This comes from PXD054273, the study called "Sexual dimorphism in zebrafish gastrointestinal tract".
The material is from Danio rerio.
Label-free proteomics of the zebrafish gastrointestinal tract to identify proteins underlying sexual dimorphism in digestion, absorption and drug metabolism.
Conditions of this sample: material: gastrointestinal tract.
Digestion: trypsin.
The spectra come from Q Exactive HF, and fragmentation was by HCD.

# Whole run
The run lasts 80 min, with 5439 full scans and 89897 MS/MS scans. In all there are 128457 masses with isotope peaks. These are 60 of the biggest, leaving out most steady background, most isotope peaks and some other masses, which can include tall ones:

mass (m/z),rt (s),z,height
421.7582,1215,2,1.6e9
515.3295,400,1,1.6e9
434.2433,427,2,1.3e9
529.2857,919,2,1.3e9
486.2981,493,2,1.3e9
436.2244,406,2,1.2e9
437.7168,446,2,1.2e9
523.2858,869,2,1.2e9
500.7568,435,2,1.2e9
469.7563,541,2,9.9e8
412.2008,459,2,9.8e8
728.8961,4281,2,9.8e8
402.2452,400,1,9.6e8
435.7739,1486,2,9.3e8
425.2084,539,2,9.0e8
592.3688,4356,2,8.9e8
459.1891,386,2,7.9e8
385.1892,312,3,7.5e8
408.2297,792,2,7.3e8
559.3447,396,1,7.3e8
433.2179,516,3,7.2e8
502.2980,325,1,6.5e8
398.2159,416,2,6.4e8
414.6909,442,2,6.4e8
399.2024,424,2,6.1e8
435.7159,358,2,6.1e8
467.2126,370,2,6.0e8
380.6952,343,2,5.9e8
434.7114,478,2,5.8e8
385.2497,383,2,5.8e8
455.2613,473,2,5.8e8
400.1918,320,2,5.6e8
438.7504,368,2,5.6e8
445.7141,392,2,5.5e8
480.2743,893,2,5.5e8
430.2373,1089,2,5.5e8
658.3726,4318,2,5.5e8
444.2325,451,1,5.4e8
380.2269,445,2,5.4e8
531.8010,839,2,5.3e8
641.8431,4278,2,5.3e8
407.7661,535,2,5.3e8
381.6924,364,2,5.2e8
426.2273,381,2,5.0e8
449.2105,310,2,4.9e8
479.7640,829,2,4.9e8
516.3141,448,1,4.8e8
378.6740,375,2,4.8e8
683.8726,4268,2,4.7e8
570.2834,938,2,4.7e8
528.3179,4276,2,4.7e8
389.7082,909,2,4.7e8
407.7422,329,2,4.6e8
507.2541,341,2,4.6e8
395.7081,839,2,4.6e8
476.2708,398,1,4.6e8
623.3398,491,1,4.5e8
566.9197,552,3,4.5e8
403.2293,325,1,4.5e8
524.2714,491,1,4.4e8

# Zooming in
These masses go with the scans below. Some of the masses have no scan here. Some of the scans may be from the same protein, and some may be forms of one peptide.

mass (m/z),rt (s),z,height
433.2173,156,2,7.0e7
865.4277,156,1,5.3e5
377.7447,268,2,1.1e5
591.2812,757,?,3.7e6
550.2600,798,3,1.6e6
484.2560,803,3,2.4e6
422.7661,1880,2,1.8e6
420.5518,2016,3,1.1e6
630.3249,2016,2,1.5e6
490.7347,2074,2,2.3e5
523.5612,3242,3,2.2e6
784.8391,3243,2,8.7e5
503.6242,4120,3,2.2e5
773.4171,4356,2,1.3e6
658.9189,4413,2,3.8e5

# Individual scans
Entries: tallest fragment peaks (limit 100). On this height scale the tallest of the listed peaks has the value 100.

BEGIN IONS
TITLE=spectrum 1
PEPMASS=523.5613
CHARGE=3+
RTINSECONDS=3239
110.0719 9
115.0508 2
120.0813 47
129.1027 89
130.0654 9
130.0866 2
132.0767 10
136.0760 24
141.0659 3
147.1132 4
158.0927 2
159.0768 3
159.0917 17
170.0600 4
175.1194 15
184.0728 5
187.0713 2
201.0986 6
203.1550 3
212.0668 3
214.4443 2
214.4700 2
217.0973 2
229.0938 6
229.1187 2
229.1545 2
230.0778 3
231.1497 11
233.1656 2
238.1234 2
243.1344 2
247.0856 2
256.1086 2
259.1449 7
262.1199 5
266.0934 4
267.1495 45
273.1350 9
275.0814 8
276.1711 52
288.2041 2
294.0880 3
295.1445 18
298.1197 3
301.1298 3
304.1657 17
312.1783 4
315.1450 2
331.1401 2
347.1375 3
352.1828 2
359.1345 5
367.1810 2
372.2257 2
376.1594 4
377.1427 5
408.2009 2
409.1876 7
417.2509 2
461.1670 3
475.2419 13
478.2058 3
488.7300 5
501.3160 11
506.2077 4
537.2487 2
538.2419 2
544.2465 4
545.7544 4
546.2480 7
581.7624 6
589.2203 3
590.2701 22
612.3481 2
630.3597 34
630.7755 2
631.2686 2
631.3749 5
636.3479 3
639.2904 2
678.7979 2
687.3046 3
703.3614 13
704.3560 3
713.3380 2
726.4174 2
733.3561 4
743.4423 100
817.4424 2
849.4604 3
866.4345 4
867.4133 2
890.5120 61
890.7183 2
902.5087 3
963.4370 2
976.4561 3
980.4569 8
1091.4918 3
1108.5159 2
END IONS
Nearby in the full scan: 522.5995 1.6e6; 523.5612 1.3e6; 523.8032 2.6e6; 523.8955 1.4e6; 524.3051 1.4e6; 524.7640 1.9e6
What it could be: {"NC[+57.0215]WQNYLDYHR": "secure, 99%"}
Protein: Cytochrome c oxidase subunit (cox6b1, Q6DH63)
Assignments: 110.0719 is immonium H, 136.0760 is immonium Y, 158.0927 is y(1)-NH3, 159.0917 is immonium W, 175.1194 is y(1), 238.1234 is y(3)(2+), 247.0856 is a(2), 275.0814 is b(2), 312.1783 is y(2), 352.1828 is y(5)(2+), 461.1670 is b(3), 475.2419 is y(3), 545.7544 is y(8)-H2O(2+), 546.2480 is y(8)-NH3(2+), 589.2203 is b(4), 590.2701 is y(4), 639.2904 is y(9)-NH3(2+), 703.3614 is y(5), 963.4370 is y(7)-NH3, 980.4569 is y(7), 1091.4918 is y(8)-NH3, 1108.5159 is y(8)

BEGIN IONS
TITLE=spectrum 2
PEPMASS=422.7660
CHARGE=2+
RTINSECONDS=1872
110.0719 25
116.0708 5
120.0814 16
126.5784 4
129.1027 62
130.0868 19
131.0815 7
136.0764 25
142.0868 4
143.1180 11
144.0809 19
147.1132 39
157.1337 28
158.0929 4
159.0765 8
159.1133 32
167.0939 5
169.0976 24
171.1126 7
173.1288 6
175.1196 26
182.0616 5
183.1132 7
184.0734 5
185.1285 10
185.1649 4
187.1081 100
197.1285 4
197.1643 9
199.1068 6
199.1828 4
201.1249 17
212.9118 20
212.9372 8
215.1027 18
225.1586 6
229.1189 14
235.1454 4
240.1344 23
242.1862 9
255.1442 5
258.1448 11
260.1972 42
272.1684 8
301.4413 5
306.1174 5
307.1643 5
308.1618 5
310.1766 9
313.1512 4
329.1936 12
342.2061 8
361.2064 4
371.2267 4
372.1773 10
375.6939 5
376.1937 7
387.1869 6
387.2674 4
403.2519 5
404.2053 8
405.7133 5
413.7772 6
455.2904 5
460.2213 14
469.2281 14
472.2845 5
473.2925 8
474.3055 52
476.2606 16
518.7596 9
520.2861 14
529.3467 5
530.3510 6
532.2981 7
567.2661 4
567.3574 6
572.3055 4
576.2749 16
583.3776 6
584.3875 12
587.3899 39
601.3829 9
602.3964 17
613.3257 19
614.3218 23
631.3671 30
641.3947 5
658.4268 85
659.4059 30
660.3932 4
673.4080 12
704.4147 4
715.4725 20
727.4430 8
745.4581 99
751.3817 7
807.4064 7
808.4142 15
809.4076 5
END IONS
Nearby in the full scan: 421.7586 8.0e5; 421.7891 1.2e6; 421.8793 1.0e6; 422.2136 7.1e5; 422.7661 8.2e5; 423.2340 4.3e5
What it could be: {"VSALSVIR": "probable, 95%"}
Protein: Calcium-binding mitochondrial carrier protein Aralar1 (slc25a12, Q6PFM3)
Assignments: 158.0929 is y(1)-NH3, 159.1133 is a(2), 169.0976 is b(2)-H2O, 175.1196 is y(1), 187.1081 is b(2), 240.1344 is b(3)-H2O, 258.1448 is b(3), 371.2267 is b(4), 387.2674 is y(3), 474.3055 is y(4), 587.3899 is y(5), 641.3947 is y(6)-NH3, 658.4268 is y(6), 727.4430 is y(7)-H2O, 745.4581 is y(7)
Probably co-isolated: IDVEGHHFGPR/3 at m/z 421.88, with 229.1189 is b(2), 329.1936 is y(3), 476.2606 is y(4), 613.3257 is y(5), 807.4064 is y(7)

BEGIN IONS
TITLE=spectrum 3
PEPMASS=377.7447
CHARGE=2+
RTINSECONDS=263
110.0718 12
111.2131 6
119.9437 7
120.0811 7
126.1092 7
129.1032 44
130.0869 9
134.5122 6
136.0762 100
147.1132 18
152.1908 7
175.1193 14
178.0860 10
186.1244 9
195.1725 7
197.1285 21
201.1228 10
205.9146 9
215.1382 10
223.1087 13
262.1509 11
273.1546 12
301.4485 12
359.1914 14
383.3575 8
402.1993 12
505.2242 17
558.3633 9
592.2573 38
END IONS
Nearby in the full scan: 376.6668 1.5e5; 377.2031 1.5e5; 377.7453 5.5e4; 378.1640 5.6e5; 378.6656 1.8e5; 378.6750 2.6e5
What it could be: unassigned

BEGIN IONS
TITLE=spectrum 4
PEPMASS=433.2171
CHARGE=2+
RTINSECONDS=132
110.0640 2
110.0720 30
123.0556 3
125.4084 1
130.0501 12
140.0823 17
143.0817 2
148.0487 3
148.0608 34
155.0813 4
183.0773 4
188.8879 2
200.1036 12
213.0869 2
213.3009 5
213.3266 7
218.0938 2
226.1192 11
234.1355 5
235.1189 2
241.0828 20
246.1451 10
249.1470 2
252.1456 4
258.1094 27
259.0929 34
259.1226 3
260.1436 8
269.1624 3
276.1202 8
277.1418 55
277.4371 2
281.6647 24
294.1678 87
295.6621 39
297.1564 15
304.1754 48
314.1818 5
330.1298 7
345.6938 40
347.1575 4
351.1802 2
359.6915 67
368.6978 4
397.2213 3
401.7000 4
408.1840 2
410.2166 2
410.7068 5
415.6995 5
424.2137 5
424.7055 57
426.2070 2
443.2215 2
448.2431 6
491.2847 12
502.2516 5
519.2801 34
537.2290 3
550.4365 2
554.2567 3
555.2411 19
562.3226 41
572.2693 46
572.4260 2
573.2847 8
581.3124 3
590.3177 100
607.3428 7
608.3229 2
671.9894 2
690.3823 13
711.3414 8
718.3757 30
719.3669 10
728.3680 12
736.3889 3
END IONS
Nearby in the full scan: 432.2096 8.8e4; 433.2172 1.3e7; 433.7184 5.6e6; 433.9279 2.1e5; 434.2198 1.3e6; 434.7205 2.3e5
What it could be: {"HRPGAAQE": "secure, 99%"}
Protein: Cytochrome c oxidase subunit 8B (cox8b, X1WER9)
Assignments: 110.0720 is immonium H, 130.0501 is y(1)-H2O, 143.0817 is internal AA, 148.0608 is y(1), 155.0813 is internal PG, 200.1036 is internal AQ, 226.1192 is internal PGA, 258.1094 is y(2)-H2O, 259.0929 is y(2)-NH3, 260.1436 is b(5)(2+), 276.1202 is y(2), 277.1418 is b(2)-NH3, 294.1678 is b(2), 295.6621 is b(6)(2+), 297.1564 is internal PGAA, 330.1298 is y(3)-NH3, 347.1575 is y(3), 351.1802 is b(7)-NH3(2+), 359.6915 is b(7)(2+), 424.2137 is p-H2O(2+), 424.7055 is p-NH3(2+), 448.2431 is b(4), 491.2847 is a(5), 502.2516 is b(5)-NH3, 519.2801 is b(5), 554.2567 is y(6)-H2O, 555.2411 is y(6)-NH3, 562.3226 is a(6), 572.2693 is y(6), 573.2847 is b(6)-NH3, 590.3177 is b(6), 690.3823 is a(7), 711.3414 is y(7)-NH3, 718.3757 is b(7), 728.3680 is y(7)

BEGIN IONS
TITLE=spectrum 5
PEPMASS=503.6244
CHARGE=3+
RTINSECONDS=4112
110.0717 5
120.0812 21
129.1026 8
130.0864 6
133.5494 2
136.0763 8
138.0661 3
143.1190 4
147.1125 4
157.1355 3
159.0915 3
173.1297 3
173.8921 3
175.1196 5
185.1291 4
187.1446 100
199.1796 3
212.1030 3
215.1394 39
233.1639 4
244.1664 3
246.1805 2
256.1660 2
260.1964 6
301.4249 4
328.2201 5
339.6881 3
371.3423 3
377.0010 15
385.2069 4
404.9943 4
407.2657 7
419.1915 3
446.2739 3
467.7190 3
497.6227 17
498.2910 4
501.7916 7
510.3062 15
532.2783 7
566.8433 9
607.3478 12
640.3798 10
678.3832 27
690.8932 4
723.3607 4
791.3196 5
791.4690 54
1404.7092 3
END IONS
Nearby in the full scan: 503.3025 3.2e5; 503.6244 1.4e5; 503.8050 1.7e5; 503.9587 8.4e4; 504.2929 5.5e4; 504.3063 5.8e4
What it could be: no confident match

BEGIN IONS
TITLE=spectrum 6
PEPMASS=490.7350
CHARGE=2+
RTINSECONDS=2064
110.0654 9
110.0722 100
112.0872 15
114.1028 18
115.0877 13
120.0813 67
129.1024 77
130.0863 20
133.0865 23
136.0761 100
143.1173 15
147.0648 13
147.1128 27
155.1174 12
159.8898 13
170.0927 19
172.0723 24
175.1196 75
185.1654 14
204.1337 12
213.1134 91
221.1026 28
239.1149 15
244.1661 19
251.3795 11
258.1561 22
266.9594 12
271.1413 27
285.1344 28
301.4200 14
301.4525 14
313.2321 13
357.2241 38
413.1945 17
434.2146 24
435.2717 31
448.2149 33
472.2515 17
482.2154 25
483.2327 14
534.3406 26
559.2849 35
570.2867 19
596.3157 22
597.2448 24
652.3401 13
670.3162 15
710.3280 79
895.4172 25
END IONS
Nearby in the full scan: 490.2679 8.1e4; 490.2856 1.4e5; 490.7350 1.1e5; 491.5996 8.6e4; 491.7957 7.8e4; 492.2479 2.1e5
What it could be: {"NGVIDC[+57.0215]FR": "secure, 98%"}
Protein: Calcium-binding mitochondrial carrier protein Aralar1 (slc25a12, Q6PFM3)
Assignments: 112.0872 is immonium R-NH3, 120.0813 is immonium F, 172.0723 is b(2), 175.1196 is y(1), 271.1413 is b(3), 482.2154 is y(3), 597.2448 is y(4), 710.3280 is y(5)

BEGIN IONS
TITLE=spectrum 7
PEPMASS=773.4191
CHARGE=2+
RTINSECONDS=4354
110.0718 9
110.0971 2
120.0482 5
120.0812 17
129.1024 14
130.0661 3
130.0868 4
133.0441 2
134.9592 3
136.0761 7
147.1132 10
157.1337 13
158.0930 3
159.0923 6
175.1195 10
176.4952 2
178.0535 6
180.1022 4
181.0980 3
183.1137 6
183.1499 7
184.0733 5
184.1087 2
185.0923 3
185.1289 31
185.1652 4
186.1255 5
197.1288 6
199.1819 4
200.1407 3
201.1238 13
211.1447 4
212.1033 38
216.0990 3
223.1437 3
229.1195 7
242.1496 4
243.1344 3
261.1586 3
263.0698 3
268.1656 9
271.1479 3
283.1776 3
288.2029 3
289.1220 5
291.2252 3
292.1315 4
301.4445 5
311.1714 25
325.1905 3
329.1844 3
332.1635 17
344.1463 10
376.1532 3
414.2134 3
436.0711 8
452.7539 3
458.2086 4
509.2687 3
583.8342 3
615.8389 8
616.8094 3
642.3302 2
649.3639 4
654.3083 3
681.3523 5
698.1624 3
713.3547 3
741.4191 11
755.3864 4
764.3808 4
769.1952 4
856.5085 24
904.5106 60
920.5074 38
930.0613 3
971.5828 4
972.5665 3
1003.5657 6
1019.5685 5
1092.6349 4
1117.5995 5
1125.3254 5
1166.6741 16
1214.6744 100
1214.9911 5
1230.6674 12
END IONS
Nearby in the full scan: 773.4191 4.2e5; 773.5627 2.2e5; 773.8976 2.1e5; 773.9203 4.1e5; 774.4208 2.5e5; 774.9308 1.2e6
What it could be: {"ALM[+15.9949]PNVPFQMLLR": "secure, 99%"}
Protein: Pyruvate carboxylase (pcxa, A0A0R4IFJ4)
Assignments: 120.0812 is immonium F, 157.1337 is a(2), 158.0930 is y(1)-NH3, 175.1195 is y(1), 185.1289 is b(2), 268.1656 is b(3)-CH4SO, 288.2029 is y(2), 311.1714 is internal PNV, 332.1635 is b(3), 452.7539 is y(7)(2+), 458.2086 is internal M[+15.9949]PNV, 642.3302 is b(6), 681.3523 is y(11)(2+), 741.4191 is p-CH4SO(2+), 904.5106 is y(7), 1003.5657 is y(8), 1117.5995 is y(9), 1214.6744 is y(10)

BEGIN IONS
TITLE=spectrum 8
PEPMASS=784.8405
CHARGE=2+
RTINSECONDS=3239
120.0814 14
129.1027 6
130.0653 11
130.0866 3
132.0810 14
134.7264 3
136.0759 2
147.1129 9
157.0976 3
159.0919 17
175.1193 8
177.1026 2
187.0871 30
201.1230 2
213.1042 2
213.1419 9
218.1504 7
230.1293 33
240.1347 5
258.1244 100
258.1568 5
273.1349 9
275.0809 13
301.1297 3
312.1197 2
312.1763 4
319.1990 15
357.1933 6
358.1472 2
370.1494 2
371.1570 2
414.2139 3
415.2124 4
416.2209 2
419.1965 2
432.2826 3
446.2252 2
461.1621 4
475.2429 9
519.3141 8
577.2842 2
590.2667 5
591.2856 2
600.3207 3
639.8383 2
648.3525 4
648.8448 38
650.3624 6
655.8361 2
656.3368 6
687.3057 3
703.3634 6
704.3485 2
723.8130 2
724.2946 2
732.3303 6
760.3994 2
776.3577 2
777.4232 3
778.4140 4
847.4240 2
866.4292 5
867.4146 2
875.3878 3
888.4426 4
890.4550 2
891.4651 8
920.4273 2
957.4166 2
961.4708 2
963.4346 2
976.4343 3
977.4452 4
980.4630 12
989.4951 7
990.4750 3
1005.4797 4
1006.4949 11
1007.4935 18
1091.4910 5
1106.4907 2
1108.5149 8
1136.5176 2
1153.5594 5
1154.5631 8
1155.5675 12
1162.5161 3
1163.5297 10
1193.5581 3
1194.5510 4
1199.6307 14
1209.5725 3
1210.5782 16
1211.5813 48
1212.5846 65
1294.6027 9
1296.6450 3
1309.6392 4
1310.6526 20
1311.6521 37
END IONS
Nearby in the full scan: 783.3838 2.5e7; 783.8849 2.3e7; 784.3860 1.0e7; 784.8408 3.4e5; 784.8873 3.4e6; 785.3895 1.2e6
Same neutral mass as scan 1, in a different charge state and at about the same time. The peaks in common include that scan's b(3), y(1), y(2), y(3), y(4), y(5), y(7) and y(8).
What it could be: {"NC[+57.0215]WQNYLDYHR": "probable, 90%"}
Protein: Cytochrome c oxidase subunit (cox6b1, Q6DH63)
Assignments: 136.0759 is immonium Y, 159.0919 is immonium W, 175.1193 is y(1), 275.0809 is b(2), 312.1763 is y(2), 461.1621 is b(3), 475.2429 is y(3), 590.2667 is y(4), 703.3634 is y(5), 866.4292 is y(6), 963.4346 is y(7)-NH3, 980.4630 is y(7), 1091.4910 is y(8)-NH3, 1108.5149 is y(8), 1294.6027 is y(9)
Probably co-isolated: AWVGFDNQESITAK/2 at m/z 783.38, with 147.1129 is y(1), 218.1504 is y(2), 258.1244 is b(2), 319.1990 is y(3), 357.1933 is b(3), 414.2139 is b(4), 432.2826 is y(4), 519.3141 is y(5), 890.4550 is y(8), 1209.5725 is y(11)

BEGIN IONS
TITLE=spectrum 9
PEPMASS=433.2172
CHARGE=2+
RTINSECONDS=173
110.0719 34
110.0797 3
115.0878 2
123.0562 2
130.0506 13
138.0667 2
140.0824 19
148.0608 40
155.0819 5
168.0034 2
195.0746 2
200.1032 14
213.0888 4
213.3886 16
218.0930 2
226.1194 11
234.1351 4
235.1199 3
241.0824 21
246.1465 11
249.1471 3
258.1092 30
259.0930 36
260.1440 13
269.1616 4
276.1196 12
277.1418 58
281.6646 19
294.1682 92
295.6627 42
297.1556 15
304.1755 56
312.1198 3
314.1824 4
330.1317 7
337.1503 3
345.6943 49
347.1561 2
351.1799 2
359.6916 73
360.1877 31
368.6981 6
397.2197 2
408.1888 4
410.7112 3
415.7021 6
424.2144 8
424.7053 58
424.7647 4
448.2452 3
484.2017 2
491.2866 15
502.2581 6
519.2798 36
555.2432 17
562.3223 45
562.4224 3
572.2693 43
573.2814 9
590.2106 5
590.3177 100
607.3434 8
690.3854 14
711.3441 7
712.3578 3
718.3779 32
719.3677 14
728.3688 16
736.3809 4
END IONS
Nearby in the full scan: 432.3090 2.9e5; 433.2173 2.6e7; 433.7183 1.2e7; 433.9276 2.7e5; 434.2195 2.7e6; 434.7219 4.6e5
Same precursor as scan 4. Recurring here: scan 4's b(6)(2+), b(7), b(7)(2+), y(1), y(2), y(3), y(6) and y(7).
What it could be: {"HRPGAAQE": "secure, 99%"}
Protein: Cytochrome c oxidase subunit 8B (cox8b, X1WER9)
Assignments: 110.0719 is immonium H, 130.0506 is y(1)-H2O, 148.0608 is y(1), 155.0819 is internal PG, 200.1032 is internal AQ, 226.1194 is internal PGA, 258.1092 is y(2)-H2O, 259.0930 is y(2)-NH3, 260.1440 is b(5)(2+), 276.1196 is y(2), 277.1418 is b(2)-NH3, 294.1682 is b(2), 295.6627 is b(6)(2+), 297.1556 is internal PGAA, 330.1317 is y(3)-NH3, 347.1561 is y(3), 351.1799 is b(7)-NH3(2+), 359.6916 is b(7)(2+), 424.2144 is p-H2O(2+), 424.7053 is p-NH3(2+), 448.2452 is b(4), 491.2866 is a(5), 502.2581 is b(5)-NH3, 519.2798 is b(5), 555.2432 is y(6)-NH3, 562.3223 is a(6), 572.2693 is y(6), 590.3177 is b(6), 690.3854 is a(7), 711.3441 is y(7)-NH3, 718.3779 is b(7), 728.3688 is y(7)

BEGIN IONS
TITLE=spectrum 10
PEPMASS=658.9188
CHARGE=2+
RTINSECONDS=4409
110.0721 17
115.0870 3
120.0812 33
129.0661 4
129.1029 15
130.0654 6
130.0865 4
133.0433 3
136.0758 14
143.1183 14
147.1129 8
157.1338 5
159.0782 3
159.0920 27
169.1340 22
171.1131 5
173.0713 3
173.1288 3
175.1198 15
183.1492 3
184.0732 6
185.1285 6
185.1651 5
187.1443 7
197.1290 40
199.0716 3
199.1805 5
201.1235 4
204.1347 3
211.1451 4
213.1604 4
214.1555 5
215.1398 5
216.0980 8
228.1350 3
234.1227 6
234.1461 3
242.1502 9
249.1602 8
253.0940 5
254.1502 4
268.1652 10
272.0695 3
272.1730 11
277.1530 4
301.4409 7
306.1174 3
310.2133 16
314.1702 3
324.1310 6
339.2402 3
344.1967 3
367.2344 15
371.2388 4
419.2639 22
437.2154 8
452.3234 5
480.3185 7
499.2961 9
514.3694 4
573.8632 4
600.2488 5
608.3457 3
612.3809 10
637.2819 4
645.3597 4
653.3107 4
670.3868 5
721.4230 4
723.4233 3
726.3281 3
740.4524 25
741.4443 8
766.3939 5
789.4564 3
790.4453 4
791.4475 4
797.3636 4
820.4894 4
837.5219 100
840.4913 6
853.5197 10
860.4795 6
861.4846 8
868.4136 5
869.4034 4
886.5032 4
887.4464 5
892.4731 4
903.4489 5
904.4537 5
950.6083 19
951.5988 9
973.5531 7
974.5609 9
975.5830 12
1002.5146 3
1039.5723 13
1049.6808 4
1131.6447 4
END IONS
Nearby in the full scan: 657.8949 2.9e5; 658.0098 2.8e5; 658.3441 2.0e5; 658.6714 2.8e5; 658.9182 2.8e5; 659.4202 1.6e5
What it could be: {"GLPVLPPELLLR": "secure, 99%"}
Protein: F-box only protein 7 isoform X1 (fbxo7, A0AC58J761)
Assignments: 143.1183 is a(2), 171.1131 is b(2), 175.1198 is y(1), 268.1652 is b(3), 310.2133 is internal LPV, 339.2402 is a(4), 367.2344 is b(4), 419.2639 is y(7)(2+), 452.3234 is a(5), 480.3185 is b(5), 514.3694 is y(4), 573.8632 is y(10)(2+), 740.4524 is y(6), 820.4894 is y(7)-NH3, 837.5219 is y(7), 950.6083 is y(8), 1049.6808 is y(9)

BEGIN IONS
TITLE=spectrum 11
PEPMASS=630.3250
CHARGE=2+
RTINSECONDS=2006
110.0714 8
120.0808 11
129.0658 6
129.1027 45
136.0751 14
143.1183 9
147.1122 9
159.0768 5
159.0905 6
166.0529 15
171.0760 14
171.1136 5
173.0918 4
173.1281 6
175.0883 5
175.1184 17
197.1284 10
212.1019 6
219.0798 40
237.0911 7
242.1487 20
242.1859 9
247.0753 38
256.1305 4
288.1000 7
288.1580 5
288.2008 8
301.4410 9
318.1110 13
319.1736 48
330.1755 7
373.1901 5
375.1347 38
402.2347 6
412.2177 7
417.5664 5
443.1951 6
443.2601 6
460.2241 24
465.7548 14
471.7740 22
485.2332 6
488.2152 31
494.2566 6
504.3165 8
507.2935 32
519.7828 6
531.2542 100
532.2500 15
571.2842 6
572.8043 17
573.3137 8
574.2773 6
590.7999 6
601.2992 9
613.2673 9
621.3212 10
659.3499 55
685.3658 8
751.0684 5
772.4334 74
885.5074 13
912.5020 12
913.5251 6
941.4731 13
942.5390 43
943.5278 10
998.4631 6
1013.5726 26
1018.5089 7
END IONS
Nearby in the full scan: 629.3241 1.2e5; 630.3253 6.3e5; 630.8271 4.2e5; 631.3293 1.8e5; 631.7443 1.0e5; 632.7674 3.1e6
What it could be: {"DMAGLLKPDSGR": "secure, 99%"}
Protein: Pyruvate carboxylase (pcxa, A0A0R4IFJ4)
Assignments: 129.0658 is internal AG, 143.1183 is internal GL-CO, 171.1136 is internal GL, 175.1184 is y(1), 219.0798 is a(2), 242.1487 is internal AGL, 242.1859 is internal LK, 247.0753 is b(2), 318.1110 is b(3), 319.1736 is y(3), 330.1755 is y(6)(2+), 373.1901 is internal MAGL, 375.1347 is b(4), 443.2601 is y(8)(2+), 460.2241 is a(5), 471.7740 is y(9)(2+), 488.2152 is b(5), 507.2935 is y(10)(2+), 531.2542 is y(5), 572.8043 is y(11)(2+), 601.2992 is b(6), 621.3212 is p-H2O(2+), 659.3499 is y(6), 772.4334 is y(7), 885.5074 is y(8), 941.4731 is b(9), 942.5390 is y(9), 1013.5726 is y(10)

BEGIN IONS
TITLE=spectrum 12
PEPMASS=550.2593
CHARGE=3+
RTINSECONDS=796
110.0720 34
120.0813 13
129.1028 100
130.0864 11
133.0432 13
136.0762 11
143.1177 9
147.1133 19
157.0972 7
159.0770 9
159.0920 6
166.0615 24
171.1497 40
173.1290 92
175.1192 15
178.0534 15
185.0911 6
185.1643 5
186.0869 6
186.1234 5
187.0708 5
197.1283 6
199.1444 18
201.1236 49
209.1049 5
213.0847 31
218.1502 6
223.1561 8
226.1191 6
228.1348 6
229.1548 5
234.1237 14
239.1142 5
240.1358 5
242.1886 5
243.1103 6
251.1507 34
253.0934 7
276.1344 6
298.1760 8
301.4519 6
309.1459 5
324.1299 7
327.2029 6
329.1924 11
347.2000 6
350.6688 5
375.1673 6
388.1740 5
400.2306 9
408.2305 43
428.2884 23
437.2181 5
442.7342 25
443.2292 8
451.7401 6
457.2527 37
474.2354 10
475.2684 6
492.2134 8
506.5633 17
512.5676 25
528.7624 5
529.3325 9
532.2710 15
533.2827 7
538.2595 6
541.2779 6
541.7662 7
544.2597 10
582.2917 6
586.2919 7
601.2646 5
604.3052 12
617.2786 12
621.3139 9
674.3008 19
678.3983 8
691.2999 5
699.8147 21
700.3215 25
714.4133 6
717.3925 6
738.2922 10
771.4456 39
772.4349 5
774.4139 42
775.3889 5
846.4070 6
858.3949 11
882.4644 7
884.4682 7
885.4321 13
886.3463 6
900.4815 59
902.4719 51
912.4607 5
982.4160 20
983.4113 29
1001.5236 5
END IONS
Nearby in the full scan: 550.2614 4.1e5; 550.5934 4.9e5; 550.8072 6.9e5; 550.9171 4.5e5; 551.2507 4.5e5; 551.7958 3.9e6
What it could be: unassigned
Several fragments fit a peptide of similar m/z: VVQGLEQTAR/2 at m/z 550.81, with 175.1192 is y(1), 199.1444 is b(2), 327.2029 is b(3), 604.3052 is y(5), 717.3925 is y(6), 774.4139 is y(7), 902.4719 is y(8)

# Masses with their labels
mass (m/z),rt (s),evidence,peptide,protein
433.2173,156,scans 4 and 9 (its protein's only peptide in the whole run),HRPGAAQE,cox8b (rests on one peptide)
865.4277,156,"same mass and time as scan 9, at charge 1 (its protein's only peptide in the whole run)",HRPGAAQE,cox8b (rests on one peptide)
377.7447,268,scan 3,not assigned,-
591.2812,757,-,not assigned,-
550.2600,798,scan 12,not assigned,-
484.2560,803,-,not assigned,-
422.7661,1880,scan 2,VSALSVIR,slc25a12
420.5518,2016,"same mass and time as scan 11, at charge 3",DMAGLLKPDSGR,pcxa
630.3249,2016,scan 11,DMAGLLKPDSGR,pcxa
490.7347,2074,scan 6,NGVIDC[+57.0215]FR,slc25a12
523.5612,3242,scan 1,NC[+57.0215]WQNYLDYHR,cox6b1
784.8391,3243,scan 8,NC[+57.0215]WQNYLDYHR,cox6b1
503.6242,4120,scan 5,not assigned,-
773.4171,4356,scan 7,ALM[+15.9949]PNVPFQMLLR,pcxa
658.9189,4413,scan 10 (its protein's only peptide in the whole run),GLPVLPPELLLR,fbxo7 (rests on one peptide)

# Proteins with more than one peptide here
- Scans 2 and 6: 2 peptides of Calcium-binding mitochondrial carrier protein Aralar1 (slc25a12, Q6PFM3). These scans cover residues 468-475 and 560-567 of its 682 residues.
- Scans 7 and 11: 2 peptides of Pyruvate carboxylase (pcxa, A0A0R4IFJ4). These scans cover residues 634-646 and 744-755 of its 1181 residues.